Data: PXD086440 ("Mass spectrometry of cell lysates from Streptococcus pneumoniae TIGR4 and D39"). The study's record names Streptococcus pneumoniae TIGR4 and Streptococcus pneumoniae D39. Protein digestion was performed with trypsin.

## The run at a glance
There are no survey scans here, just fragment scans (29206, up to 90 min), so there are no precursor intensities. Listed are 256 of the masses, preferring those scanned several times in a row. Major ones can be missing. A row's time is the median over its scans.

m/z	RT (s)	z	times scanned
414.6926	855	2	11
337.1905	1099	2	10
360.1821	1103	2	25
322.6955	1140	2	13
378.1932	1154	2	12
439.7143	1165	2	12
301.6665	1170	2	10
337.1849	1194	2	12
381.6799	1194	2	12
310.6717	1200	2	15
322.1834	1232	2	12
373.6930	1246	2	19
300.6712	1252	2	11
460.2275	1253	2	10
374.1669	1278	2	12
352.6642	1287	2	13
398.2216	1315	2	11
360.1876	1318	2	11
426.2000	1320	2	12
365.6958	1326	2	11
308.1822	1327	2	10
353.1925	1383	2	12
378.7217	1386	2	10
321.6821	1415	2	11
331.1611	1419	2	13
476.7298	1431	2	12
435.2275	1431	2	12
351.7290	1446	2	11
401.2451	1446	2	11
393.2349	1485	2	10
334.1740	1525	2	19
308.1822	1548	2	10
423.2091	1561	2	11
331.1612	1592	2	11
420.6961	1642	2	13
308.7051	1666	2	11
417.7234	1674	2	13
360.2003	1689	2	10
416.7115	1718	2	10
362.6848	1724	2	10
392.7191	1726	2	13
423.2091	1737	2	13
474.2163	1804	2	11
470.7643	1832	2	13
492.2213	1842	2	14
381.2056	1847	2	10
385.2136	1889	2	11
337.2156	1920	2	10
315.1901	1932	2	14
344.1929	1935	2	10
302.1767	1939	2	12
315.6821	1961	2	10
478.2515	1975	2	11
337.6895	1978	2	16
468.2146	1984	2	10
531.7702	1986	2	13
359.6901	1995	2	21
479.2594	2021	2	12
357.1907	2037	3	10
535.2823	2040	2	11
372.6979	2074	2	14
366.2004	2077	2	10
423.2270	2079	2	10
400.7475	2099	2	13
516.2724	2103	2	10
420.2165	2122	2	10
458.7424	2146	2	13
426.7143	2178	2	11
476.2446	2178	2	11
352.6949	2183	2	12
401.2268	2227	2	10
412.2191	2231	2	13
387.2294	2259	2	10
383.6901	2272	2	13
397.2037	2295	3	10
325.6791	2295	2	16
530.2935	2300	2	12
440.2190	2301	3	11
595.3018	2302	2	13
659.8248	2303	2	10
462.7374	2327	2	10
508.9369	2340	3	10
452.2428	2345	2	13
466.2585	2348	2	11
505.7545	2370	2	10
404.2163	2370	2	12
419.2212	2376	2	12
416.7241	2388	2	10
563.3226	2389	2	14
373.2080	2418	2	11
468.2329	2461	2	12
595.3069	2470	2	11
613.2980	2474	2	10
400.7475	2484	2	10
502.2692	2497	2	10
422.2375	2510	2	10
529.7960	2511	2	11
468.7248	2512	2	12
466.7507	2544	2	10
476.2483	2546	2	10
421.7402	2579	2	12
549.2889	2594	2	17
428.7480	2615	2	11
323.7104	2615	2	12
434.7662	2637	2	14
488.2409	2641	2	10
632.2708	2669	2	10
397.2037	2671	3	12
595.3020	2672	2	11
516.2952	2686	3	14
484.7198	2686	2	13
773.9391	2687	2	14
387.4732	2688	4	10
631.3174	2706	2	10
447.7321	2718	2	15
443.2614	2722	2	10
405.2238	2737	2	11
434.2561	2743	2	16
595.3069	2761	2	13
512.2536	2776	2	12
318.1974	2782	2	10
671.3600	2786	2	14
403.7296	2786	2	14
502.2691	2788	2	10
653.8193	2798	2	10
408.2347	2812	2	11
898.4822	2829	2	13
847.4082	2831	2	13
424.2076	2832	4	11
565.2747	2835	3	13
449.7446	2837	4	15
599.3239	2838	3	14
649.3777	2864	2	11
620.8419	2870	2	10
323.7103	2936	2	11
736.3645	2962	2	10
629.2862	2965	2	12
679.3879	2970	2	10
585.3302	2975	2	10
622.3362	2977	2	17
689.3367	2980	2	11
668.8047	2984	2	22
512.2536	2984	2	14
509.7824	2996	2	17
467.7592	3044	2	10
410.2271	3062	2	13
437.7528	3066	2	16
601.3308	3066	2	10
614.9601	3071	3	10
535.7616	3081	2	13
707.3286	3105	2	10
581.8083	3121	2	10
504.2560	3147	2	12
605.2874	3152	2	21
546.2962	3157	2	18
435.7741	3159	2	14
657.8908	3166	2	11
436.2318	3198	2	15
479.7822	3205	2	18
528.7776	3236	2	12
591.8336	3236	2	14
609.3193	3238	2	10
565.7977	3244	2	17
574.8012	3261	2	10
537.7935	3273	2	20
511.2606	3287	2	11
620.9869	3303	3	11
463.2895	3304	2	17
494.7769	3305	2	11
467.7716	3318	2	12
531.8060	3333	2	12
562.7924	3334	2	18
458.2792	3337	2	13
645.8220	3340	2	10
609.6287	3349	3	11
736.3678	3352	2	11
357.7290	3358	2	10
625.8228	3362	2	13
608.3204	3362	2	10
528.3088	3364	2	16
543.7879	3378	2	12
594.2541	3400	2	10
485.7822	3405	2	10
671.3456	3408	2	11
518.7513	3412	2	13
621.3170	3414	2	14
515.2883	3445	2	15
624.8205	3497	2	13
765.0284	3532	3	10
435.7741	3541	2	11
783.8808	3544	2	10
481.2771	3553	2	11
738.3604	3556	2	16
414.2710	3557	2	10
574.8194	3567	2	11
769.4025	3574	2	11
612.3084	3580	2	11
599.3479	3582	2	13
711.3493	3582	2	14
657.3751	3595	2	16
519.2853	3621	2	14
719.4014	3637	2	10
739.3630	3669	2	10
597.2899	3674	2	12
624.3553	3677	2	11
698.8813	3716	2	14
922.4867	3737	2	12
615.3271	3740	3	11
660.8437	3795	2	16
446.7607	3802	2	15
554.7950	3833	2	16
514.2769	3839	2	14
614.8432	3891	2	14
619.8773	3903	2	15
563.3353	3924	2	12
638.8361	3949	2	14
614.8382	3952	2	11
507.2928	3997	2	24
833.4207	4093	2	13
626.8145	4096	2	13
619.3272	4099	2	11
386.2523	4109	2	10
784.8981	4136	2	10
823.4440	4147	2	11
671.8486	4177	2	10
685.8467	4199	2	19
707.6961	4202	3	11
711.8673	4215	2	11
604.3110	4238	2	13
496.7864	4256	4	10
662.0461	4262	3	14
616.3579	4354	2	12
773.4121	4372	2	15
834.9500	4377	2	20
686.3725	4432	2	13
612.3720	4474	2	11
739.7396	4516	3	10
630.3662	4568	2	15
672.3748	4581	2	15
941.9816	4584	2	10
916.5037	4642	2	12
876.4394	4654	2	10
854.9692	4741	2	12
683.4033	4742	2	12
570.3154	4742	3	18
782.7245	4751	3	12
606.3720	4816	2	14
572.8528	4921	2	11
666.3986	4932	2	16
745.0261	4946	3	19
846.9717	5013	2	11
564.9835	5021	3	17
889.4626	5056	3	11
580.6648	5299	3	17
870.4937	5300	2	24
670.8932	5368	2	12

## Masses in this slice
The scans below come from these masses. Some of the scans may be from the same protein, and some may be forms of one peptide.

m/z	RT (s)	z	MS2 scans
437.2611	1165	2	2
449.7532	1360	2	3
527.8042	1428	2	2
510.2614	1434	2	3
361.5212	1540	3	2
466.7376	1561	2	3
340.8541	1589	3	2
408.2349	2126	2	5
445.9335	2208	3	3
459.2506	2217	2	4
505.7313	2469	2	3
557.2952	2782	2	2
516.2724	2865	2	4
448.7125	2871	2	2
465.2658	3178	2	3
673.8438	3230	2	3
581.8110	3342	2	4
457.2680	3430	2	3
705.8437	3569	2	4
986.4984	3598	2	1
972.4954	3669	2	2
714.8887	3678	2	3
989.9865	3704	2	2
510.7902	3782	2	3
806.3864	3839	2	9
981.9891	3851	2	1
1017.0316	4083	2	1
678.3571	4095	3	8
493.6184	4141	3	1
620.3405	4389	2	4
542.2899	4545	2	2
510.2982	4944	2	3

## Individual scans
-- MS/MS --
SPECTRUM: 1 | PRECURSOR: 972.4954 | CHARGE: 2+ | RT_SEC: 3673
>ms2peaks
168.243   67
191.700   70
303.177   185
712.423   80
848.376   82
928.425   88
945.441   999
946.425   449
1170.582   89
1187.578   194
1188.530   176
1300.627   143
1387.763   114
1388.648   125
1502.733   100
Annotation:
- 303.177: y2
- 945.441: y7
- 1187.578: y9
Rank 1: VGIATDSLNKPWTEEQR
ID confidence: strong, 90%

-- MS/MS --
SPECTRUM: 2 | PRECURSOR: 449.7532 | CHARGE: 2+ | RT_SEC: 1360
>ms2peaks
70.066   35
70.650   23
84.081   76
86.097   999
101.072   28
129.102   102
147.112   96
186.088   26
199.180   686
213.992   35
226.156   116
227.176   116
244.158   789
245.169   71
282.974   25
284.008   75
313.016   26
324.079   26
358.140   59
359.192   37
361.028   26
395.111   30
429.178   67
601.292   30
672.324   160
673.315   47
Annotation:
- 147.112: y1
- 359.192: y3
- 601.292: y5
- 672.324: y6
- 227.176: b2
- 129.102: y1-18
- 226.156: y2-18
- 199.180: a2
- 186.088: int AN
- 70.066: immonium P
- 84.081: immonium K-17
- 86.097: immonium L/I
- 101.072: immonium Q
Rank 1: LIANQDPK
ID confidence: strong, 95%

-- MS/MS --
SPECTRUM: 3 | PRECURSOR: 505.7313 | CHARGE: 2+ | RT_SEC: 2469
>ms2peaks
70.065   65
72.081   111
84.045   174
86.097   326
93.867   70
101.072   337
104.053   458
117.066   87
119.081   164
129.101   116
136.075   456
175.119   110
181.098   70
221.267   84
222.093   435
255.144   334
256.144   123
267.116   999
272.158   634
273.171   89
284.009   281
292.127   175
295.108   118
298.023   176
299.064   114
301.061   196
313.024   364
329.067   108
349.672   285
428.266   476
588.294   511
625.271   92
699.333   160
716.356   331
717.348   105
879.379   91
Annotation:
- 175.119: y1
- 428.266: y4
- 588.294: y5
- 716.356: y6
- 295.108: b2
- 255.144: y2-17
- 699.333: y6-17
- 267.116: a2
- 292.127: int YQ
- 70.065: immonium P
- 72.081: immonium V
- 84.045: immonium Q-17
- 101.072: immonium Q
- 104.053: immonium M
- 136.075: immonium Y
Rank 1: MYQC[Carbamidomethyl]GVPR
ID confidence: very strong, 99%

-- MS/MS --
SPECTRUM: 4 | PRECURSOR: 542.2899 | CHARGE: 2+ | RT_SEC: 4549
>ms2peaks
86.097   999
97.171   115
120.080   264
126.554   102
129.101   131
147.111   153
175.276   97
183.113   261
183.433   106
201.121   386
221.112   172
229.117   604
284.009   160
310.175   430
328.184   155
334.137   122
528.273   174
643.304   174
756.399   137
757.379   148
Annotation:
- 147.111: y1
- 310.175: y2
- 528.273: y4
- 643.304: y5
- 229.117: b2
- 328.184: b3
- 129.101: y1-18
- 201.121: a2
- 334.137: int DAF
- 86.097: immonium L/I
- 120.080: immonium F
Rank 1: LDVLDAFYK
ID confidence: very strong, 99%

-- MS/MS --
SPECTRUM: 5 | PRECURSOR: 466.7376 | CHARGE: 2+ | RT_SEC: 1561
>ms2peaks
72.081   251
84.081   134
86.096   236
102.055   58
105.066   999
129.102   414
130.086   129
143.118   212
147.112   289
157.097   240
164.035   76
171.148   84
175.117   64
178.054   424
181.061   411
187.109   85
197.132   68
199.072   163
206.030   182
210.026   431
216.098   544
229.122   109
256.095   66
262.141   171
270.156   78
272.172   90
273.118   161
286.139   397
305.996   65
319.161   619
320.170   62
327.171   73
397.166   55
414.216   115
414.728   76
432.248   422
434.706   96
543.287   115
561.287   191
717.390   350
Annotation:
- 147.112: y1
- 262.141: y2
- 319.161: y3
- 432.248: y4
- 561.287: y5
- 717.390: y7
- 216.098: b2
- 273.118: b3
- 129.102: y1-18
- 130.086: y1-17
- 414.216: y8-18(2+)
- 199.072: b2-17
- 256.095: b3-17
- 157.097: int GV
- 286.139: int GVE
- 72.081: immonium V
- 84.081: immonium K-17
- 86.096: immonium L/I
- 102.055: immonium E
Rank 1: SQGVEIGDK
ID confidence: very strong, 99%

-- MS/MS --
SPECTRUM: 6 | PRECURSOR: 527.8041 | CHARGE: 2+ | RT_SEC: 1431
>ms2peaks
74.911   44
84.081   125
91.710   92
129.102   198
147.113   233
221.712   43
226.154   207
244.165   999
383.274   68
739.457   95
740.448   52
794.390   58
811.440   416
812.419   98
Annotation:
- 147.113: y1
- 244.165: y2
- 383.274: b3
- 811.440: b7
- 129.102: y1-18
- 226.154: y2-18
- 84.081: immonium K-17
Rank 1: RLIANQDPK
ID confidence: strong, 90%

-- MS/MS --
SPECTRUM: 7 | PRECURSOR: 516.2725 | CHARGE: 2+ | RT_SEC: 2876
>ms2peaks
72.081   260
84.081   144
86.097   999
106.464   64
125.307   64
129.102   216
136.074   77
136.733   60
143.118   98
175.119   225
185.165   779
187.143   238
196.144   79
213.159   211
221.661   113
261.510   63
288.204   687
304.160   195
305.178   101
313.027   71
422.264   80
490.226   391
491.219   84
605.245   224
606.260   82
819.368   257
Annotation:
- 175.119: y1
- 304.160: y2
- 490.226: y4
- 605.245: y5
- 819.368: y7
- 213.159: b2
- 185.165: a2
- 72.081: immonium V
- 86.097: immonium L/I
Rank 1: LVTLDGEER
ID confidence: very strong, 99%

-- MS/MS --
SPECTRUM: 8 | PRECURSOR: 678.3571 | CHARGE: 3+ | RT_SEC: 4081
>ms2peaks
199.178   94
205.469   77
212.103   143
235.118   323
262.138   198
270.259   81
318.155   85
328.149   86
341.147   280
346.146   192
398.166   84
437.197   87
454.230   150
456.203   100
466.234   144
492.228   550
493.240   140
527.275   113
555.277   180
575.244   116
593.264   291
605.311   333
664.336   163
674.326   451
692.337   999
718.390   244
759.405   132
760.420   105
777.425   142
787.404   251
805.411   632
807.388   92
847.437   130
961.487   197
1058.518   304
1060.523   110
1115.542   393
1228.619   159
Annotation:
- 262.138: y2
- 492.228: y4
- 605.311: y5
- 718.390: y6
- 847.437: y7
- 961.487: y8
- 1058.518: y9
- 1115.542: y10
- 1228.619: y11
- 235.118: b2
- 593.264: b6
- 692.337: b7
- 805.411: b8
- 346.146: b3-18
- 575.244: b6-18
- 674.326: b7-18
- 787.404: b8-18
- 664.336: a7
- 777.425: a8
- 212.103: int PN
- 328.149: int PET
- 398.166: int GPNE
- 454.230: int PNEL
- 456.203: int PETGA
- 555.277: int PETGAV
Rank 1: HPETGAVIIGPNELITEDK
ID confidence: very strong, 99%

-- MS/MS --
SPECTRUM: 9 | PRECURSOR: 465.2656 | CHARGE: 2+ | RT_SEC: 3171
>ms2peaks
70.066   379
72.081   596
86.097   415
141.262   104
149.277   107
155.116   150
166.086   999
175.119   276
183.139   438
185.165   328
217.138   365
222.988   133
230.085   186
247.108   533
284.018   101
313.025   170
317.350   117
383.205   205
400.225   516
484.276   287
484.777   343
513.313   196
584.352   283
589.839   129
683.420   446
Annotation:
- 175.119: y1
- 400.225: y4
- 513.313: y5
- 584.352: y6
- 683.420: y7
- 247.108: b2
- 383.205: y4-17
- 70.066: immonium P
- 72.081: immonium V
- 86.097: immonium L/I
Rank 1: VM[Oxidation]VALPGAR
ID confidence: very strong, 99%

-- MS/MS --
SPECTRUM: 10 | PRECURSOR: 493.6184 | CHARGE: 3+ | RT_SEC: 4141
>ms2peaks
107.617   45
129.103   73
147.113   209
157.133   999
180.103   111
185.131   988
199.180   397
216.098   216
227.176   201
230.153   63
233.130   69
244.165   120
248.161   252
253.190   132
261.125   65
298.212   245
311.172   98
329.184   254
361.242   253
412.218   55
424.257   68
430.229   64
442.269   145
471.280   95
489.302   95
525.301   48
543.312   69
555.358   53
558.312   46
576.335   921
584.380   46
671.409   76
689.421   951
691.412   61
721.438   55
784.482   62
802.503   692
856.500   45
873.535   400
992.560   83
Annotation:
- 147.113: y1
- 244.165: y2
- 584.380: y5
- 721.438: y6
- 992.560: y9
- 227.176: b2
- 129.103: y1-18
- 199.180: a2
Rank 1: ILM[Oxidation]LAAEHILNPK
ID confidence: strong, 90%
Likely interfering peptide: LAILSQLTK [z=2] - b2 185.131, y2 248.161, b3 298.212, y4 489.302, y5 576.335, y6 689.421, y7 802.503

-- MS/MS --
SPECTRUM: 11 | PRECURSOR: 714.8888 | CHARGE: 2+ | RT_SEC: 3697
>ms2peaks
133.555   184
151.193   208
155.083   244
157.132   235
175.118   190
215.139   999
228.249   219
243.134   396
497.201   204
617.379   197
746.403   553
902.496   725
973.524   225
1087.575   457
Annotation:
- 175.118: y1
- 746.403: y6
- 902.496: y8
- 973.524: y9
- 1087.575: y10
- 243.134: b2
- 215.139: a2
Rank 1: EIVNAGVEEVTIR
ID confidence: very strong, 99%

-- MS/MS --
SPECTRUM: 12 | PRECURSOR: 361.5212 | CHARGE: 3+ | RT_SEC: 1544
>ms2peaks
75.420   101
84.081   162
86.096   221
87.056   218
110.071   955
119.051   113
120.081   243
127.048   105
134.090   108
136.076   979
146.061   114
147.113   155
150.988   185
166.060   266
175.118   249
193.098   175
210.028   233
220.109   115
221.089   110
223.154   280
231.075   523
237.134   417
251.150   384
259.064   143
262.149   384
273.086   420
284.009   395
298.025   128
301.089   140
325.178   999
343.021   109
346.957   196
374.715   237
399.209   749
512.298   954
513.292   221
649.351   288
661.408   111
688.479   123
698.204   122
Annotation:
- 175.118: y1
- 262.149: y2
- 399.209: y3
- 512.298: y4
- 649.351: y5
- 325.178: y5(2+)
- 374.715: y6(2+)
- 87.056: a1
- 193.098: int GY-28
- 221.089: int GY
- 223.154: int HL-28
- 237.134: int VH
- 251.150: int HL
- 86.096: immonium L/I
- 110.071: immonium H
- 136.076: immonium Y
Rank 1: NGYVHLHSR
ID confidence: very strong, 99%

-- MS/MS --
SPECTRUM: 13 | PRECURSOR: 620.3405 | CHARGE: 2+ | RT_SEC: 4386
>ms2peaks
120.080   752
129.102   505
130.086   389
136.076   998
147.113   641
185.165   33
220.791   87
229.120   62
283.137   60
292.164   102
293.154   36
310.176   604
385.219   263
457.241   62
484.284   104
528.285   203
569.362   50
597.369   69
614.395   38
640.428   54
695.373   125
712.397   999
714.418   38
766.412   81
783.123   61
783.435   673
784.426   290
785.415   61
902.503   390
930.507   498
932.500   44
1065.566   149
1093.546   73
Against scan 4, this peptide measures about 156.10 Da heavier. Recurring here: that scan's y1, y2 and y4. Moved by the same mass: that scan's b2 to 385.219 (b3 here), b3 to 484.284 (b4 here).
Annotation:
- 147.113: y1
- 310.176: y2
- 457.241: y3
- 528.285: y4
- 385.219: b3
- 484.284: b4
- 597.369: b5
- 712.397: b6
- 783.435: b7
- 930.507: b8
- 1093.546: b9
- 129.102: y1-18
- 130.086: y1-17
- 292.164: y2-18
- 293.154: y2-17
- 1065.566: y9-18
- 695.373: b6-17
- 766.412: b7-17
- 902.503: a8
- 229.120: int LD
- 120.080: immonium F
- 136.076: immonium Y
Rank 1: RLDVLDAFYK
ID confidence: very strong, 99%

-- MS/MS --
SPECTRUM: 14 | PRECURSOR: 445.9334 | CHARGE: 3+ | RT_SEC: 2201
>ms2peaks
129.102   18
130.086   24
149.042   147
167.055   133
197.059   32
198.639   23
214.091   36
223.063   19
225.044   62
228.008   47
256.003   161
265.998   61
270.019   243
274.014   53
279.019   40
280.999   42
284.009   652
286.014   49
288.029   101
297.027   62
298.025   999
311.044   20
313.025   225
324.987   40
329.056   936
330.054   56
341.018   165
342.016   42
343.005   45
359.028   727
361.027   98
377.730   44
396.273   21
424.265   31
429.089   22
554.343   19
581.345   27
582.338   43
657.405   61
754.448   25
Annotation:
- 657.405: y6
- 754.448: y7
- 377.730: y7(2+)
- 424.265: b4
- 582.338: b6
- 129.102: y1-18
- 130.086: y1-17
- 396.273: a4
Rank 1: GRPITGPGSRPLK
ID confidence: strong, 90%

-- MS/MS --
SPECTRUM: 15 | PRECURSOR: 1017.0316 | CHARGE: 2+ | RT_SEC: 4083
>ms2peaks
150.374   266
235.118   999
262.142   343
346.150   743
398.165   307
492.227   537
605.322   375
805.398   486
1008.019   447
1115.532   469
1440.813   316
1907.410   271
The same neutral mass as scan 8, at another charge and at about the same time. Recurring here: that scan's b2, y2, y4 and y5.
Annotation:
- 262.142: y2
- 492.227: y4
- 605.322: y5
- 1440.813: y13
- 235.118: b2
- 346.150: b3-18
- 1008.019: p-18(2+)
Rank 1: HPETGAVIIGPNELITEDK
ID confidence: strong, 90%

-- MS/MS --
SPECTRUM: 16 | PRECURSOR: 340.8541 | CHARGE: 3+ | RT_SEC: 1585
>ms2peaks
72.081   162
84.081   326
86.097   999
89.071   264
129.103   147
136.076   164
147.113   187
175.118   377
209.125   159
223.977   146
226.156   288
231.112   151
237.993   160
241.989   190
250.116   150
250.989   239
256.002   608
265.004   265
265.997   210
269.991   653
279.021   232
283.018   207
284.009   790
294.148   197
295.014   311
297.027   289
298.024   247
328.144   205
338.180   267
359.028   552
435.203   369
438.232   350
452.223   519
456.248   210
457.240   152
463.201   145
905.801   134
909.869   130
Annotation:
- 175.118: y1
- 338.180: y2
- 452.223: y3
- 226.156: b2
- 456.248: b4
- 435.203: y3-17
- 209.125: b2-17
- 438.232: b4-18
- 84.081: immonium K-17
- 86.097: immonium L/I
- 136.076: immonium Y
Rank 1: KPETINYR
ID confidence: very strong, 99%

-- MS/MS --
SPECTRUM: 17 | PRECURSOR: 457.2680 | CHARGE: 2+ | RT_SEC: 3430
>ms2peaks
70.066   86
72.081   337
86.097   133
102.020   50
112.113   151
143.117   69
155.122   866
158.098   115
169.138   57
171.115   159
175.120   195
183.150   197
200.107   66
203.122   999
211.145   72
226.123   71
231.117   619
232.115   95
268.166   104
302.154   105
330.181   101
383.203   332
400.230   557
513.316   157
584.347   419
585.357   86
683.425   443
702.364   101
Compared with scan 9, the neutral mass is about 16.00 Da lighter. The peaks in common include that scan's y1, y4, y5, y6 and y7. Moved by the same mass: scan 9's b2 to 231.117.
Annotation:
- 175.120: y1
- 400.230: y4
- 513.316: y5
- 584.347: y6
- 683.425: y7
- 231.117: b2
- 330.181: b3
- 383.203: y4-17
- 203.122: a2
- 143.117: int VA-28
- 171.115: int VA
- 183.150: int LP-28
- 211.145: int LP
- 268.166: int LPG
- 302.154: int MVA
- 70.066: immonium P
- 72.081: immonium V
- 86.097: immonium L/I
Rank 1: VMVALPGAR
ID confidence: very strong, 99%

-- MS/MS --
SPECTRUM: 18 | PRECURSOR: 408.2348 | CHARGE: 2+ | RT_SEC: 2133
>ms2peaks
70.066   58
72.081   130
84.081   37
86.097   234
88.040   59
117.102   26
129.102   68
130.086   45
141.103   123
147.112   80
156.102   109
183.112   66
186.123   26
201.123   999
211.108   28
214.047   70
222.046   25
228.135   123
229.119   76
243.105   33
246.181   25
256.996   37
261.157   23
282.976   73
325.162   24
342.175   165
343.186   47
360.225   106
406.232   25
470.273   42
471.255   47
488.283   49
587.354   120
Annotation:
- 147.112: y1
- 246.181: y2
- 360.225: y3
- 488.283: y4
- 587.354: y5
- 229.119: b2
- 129.102: y1-18
- 130.086: y1-17
- 470.273: y4-18
- 471.255: y4-17
- 211.108: b2-18
- 88.040: a1
- 201.123: a2
- 228.135: int VQ
- 342.175: int VQN
- 72.081: immonium V
- 84.081: immonium K-17
- 86.097: immonium L/I
Rank 1: DIVQNVK
ID confidence: very strong, 99%

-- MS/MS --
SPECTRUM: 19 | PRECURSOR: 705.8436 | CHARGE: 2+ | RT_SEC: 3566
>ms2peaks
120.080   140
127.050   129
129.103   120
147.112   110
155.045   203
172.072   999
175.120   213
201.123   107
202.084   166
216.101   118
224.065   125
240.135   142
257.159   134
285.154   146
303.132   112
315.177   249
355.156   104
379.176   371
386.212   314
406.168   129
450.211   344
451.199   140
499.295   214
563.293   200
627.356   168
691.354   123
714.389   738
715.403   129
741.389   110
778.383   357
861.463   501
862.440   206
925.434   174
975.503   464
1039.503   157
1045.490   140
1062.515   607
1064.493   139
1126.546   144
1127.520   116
Annotation:
- 175.120: y1
- 379.176: y3
- 450.211: y4
- 563.293: y5
- 691.354: y6
- 778.383: y7
- 1039.503: y9
- 1126.546: y10
- 172.072: b2
- 285.154: b3
- 315.177: y3-64
- 386.212: y4-64
- 499.295: y5-64
- 627.356: y6-64
- 714.389: y7-64
- 861.463: y8-64
- 975.503: y9-64
- 155.045: b2-17
- 355.156: b4-17
- 257.159: a3
- 120.080: immonium F
Rank 1: GNISNFSQLAGM[Oxidation]R
ID confidence: very strong, 99%

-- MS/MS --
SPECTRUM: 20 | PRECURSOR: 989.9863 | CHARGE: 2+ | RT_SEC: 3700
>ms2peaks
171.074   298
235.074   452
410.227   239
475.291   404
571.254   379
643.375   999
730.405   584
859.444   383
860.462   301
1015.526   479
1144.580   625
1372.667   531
Annotation:
- 475.291: y5
- 643.375: y7
- 730.405: y8
- 859.444: y9
- 1015.526: y11
- 1144.580: y12
- 235.074: b2
Rank 1: M[Oxidation]STTGIEVEGVESPAAGLSK
ID confidence: strong, 90%

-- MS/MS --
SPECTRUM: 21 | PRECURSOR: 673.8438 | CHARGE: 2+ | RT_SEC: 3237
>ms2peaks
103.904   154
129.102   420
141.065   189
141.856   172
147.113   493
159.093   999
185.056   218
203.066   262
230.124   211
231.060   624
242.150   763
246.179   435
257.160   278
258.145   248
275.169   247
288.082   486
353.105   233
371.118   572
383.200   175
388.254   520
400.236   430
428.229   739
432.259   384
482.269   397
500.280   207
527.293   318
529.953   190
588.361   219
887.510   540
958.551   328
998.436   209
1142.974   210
Annotation:
- 147.113: y1
- 275.169: y2
- 388.254: y3
- 588.361: y5
- 887.510: y8
- 958.551: y9
- 231.060: b2
- 288.082: b3
- 129.102: y1-18
- 257.160: y2-18
- 258.145: y2-17
- 371.118: b4-18
- 203.066: a2
Rank 1: DDGTAGELTVIQK
ID confidence: very strong, 99%

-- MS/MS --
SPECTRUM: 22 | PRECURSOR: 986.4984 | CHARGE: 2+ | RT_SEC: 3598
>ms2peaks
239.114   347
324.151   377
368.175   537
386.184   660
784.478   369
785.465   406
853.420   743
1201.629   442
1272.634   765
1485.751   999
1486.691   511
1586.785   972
Annotation:
- 784.478: y7
- 1201.629: y11
- 1272.634: y12
- 1485.751: y15
- 1586.785: y16
- 386.184: b3
- 853.420: y17-18(2+)
- 368.175: b3-18
- 239.114: int HT
Rank 1: TFHTGGVASNTDITQGLPR
ID confidence: strong, 90%

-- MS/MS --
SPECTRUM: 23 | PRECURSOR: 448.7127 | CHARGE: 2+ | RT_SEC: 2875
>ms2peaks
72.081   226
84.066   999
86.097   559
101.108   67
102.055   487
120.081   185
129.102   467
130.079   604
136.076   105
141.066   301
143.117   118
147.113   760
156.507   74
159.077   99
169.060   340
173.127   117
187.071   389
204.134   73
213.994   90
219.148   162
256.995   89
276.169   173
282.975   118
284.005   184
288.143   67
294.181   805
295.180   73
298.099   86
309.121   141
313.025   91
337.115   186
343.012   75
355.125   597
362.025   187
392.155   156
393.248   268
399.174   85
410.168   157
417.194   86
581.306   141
Annotation:
- 147.113: y1
- 294.181: y2
- 393.248: y3
- 581.306: y5
- 187.071: b2
- 129.102: y1-18
- 276.169: y2-18
- 169.060: b2-18
- 298.099: b3-18
- 355.125: b4-18
- 102.055: a1
- 159.077: a2
- 72.081: immonium V
- 101.108: immonium K
- 120.081: immonium F
Rank 1: EGEGMVFK
ID confidence: very strong, 99%

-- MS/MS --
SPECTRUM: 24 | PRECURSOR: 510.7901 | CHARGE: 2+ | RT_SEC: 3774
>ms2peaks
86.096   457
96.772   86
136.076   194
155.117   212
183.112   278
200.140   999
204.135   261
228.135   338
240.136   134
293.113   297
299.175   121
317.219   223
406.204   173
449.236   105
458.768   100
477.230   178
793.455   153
Annotation:
- 204.135: y2
- 317.219: y3
- 793.455: y7
- 228.135: b2
- 299.175: b3
- 200.140: a2
- 293.113: int YE
- 86.096: immonium L/I
- 136.076: immonium Y
Rank 1: NLALYEIGK
ID confidence: very strong, 99%

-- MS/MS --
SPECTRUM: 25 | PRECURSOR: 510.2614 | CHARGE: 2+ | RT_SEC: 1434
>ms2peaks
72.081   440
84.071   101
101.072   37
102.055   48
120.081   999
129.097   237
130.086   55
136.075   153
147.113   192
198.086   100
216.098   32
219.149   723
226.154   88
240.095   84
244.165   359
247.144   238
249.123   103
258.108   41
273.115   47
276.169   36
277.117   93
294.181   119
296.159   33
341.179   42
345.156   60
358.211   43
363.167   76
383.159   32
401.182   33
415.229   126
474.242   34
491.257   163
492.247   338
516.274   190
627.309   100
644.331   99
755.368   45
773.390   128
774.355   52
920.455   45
Annotation:
- 147.113: y1
- 244.165: y2
- 358.211: y3
- 415.229: y4
- 516.274: y5
- 644.331: y6
- 773.390: y7
- 920.455: y8
- 247.144: b2
- 130.086: y1-17
- 226.154: y2-18
- 341.179: y3-17
- 627.309: y6-17
- 755.368: y7-18
- 219.149: a2
- 249.123: int FE-28
- 258.108: int EQ
- 277.117: int FE
- 72.081: immonium V
- 101.072: immonium Q
- 102.055: immonium E
- 120.081: immonium F
Rank 1: VFEQTGNPK
ID confidence: very strong, 99%

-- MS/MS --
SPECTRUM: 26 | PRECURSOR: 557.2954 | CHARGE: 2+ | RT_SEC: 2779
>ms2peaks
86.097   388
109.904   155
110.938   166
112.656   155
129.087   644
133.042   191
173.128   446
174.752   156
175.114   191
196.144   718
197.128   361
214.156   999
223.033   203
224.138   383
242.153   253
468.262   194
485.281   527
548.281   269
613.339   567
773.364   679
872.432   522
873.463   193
Annotation:
- 485.281: y4
- 613.339: y6
- 773.364: y7
- 872.432: y8
- 242.153: b2
- 468.262: y4-17
- 224.138: b2-18
- 214.156: a2
- 548.281: p-18(2+)
- 86.097: immonium L/I
- 133.042: immonium C(cam)
Rank 1: QIVC[Carbamidomethyl]GAPNVR
ID confidence: strong, 90%

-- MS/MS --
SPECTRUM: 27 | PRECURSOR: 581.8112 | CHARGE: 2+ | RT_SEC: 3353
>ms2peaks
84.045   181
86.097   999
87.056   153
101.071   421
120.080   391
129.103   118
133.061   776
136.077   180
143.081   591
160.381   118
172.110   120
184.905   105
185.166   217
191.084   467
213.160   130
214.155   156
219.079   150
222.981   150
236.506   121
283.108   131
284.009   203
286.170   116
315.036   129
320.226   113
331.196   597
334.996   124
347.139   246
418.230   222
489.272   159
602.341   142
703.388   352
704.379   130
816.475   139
Annotation:
- 331.196: y3
- 418.230: y4
- 489.272: y5
- 602.341: y6
- 703.388: y7
- 816.475: y8
- 219.079: b2
- 347.139: b3
- 129.103: y1-18
- 191.084: a2
- 84.045: immonium Q-17
- 86.097: immonium L/I
- 101.071: immonium Q
Rank 1: SMQITLASPSK
ID confidence: very strong, 99%

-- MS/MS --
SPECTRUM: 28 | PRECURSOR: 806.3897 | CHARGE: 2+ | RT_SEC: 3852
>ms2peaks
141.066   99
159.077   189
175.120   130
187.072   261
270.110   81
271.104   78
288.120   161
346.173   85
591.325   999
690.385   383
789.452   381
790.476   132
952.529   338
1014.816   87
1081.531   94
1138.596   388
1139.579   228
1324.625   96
Annotation:
- 175.120: y1
- 591.325: y5
- 690.385: y6
- 952.529: y8
- 1138.596: y10
- 187.072: b2
- 288.120: b3
- 270.110: b3-18
- 159.077: a2
Rank 1: GETGEGEYVVPFTAR
ID confidence: very strong, 99%

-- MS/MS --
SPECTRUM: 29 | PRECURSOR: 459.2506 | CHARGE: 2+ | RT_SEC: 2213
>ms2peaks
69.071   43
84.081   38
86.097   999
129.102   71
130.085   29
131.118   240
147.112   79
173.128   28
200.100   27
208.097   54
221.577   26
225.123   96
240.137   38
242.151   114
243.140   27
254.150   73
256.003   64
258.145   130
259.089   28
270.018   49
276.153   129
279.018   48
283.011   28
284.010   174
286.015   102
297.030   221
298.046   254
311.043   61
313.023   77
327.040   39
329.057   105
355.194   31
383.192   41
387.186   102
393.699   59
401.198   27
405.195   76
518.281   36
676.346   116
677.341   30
Annotation:
- 147.112: y1
- 276.153: y2
- 405.195: y3
- 518.281: y4
- 676.346: y6
- 242.151: b2
- 129.102: y1-18
- 130.085: y1-17
- 258.145: y2-18
- 387.186: y3-18
- 393.699: y7-18(2+)
- 225.123: b2-17
- 383.192: b4-17
- 200.100: int QA
- 259.089: int EE
- 401.198: int ASLE
- 84.081: immonium K-17
- 86.097: immonium L/I
Rank 1: IQASLEEK
ID confidence: very strong, 99%

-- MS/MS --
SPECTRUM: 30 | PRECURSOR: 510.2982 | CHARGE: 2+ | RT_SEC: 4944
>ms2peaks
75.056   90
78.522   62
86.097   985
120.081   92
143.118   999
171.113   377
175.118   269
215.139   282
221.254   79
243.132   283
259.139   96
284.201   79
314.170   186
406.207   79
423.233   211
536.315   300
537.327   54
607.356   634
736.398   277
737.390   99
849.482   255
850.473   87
Annotation:
- 175.118: y1
- 423.233: y3
- 536.315: y4
- 607.356: y5
- 736.398: y6
- 849.482: y7
- 171.113: b2
- 284.201: b3
- 259.139: y2-17
- 406.207: y3-17
- 143.118: a2
- 215.139: int LE-28
- 243.132: int LE
- 314.170: int LEA
- 86.097: immonium L/I
- 120.081: immonium F
Rank 1: GILEALFTR
ID confidence: very strong, 99%

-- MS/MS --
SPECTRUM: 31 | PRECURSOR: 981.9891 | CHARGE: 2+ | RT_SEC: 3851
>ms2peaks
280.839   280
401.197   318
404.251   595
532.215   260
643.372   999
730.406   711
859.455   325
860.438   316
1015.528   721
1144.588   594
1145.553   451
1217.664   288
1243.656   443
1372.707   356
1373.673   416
Against scan 20, the neutral mass is about 15.99 Da lighter. The peaks in common include that scan's y7, y8, y9, y11 and y12.
Annotation:
- 404.251: y4
- 643.372: y7
- 730.406: y8
- 859.455: y9
- 1015.528: y11
- 1144.588: y12
- 1243.656: y13
- 1372.707: y14
Rank 1: MSTTGIEVEGVESPAAGLSK
ID confidence: strong, 90%

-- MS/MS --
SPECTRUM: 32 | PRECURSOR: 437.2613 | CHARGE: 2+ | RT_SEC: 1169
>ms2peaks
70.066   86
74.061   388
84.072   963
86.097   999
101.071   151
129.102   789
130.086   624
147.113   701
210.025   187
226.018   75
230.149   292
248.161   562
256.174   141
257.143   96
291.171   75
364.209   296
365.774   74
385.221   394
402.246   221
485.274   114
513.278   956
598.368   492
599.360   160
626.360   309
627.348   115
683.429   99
Annotation:
- 147.113: y1
- 248.161: y2
- 256.174: b2
- 385.221: b3
- 513.278: b4
- 257.143: b4(2+)
- 626.360: b5
- 364.209: b6(2+)
- 129.102: y1-18
- 130.086: y1-17
- 230.149: y2-18
- 598.368: a5
- 74.061: immonium T
- 86.097: immonium L/I
- 101.071: immonium Q
Rank 1: RVEQITK
ID confidence: very strong, 99%

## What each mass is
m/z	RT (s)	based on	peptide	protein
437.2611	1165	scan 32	RVEQITK	rpoC
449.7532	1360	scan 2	LIANQDPK	rpoC
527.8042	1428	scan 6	RLIANQDPK	rpoC
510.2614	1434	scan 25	VFEQTGNPK	pheT
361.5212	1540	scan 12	NGYVHLHSR	rpoC
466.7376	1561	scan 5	SQGVEIGDK	rpoC
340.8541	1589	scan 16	KPETINYR	rpoC
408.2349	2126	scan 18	DIVQNVK	rpoC
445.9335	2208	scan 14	GRPITGPGSRPLK	rpoC
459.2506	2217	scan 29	IQASLEEK	pheT
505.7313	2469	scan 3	MYQC[Carbamidomethyl]GVPR	rpoC
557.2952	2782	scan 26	QIVC[Carbamidomethyl]GAPNVR	pheT
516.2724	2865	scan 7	LVTLDGEER	pheT
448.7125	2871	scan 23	EGEGMVFK	rpoC
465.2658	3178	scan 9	VM[Oxidation]VALPGAR	pheT
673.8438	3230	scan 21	DDGTAGELTVIQK	a variant or close relative of pheT
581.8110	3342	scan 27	SMQITLASPSK	rpoC
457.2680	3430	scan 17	VMVALPGAR	pheT
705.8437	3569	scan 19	GNISNFSQLAGM[Oxidation]R	rpoC
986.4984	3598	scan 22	TFHTGGVASNTDITQGLPR	rpoC
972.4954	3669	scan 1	VGIATDSLNKPWTEEQR	rpoC
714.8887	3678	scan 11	EIVNAGVEEVTIR	rpoC
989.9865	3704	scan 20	M[Oxidation]STTGIEVEGVESPAAGLSK	pheT
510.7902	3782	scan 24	NLALYEIGK	pheT
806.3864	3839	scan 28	GETGEGEYVVPFTAR	rpoC
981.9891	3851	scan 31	MSTTGIEVEGVESPAAGLSK	pheT
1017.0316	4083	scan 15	HPETGAVIIGPNELITEDK	rpoC
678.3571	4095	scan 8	HPETGAVIIGPNELITEDK	rpoC
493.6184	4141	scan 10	ILM[Oxidation]LAAEHILNPK	rpoC
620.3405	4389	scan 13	RLDVLDAFYK	rpoC
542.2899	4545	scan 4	LDVLDAFYK	rpoC
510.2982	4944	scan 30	GILEALFTR	pheT

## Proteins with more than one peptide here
- Scans 1, 2, 3, 4, 5, 6, 8, 10, 11, 12, 13, 14, 15, 16, 18, 19, 22, 23, 27, 28 and 32: 20 peptides of DNA-directed RNA polymerase subunit beta' (rpoC, Q04IK7). These scans cover residues 9-19, 30-37, 210-219, 303-315, 353-360, 379-385, 472-484, 511-518, 529-554, 679-685, 715-723, 736-748, 854-872, 875-887, 938-956, 997-1011 and 1059-1067 of its 1225 residues.
- Scans 7, 9, 17, 20, 21, 24, 25, 26, 29, 30 and 31: 9 peptides of Phenylalanine--tRNA ligase beta subunit (pheT, Q8DQT6) or of its close relatives.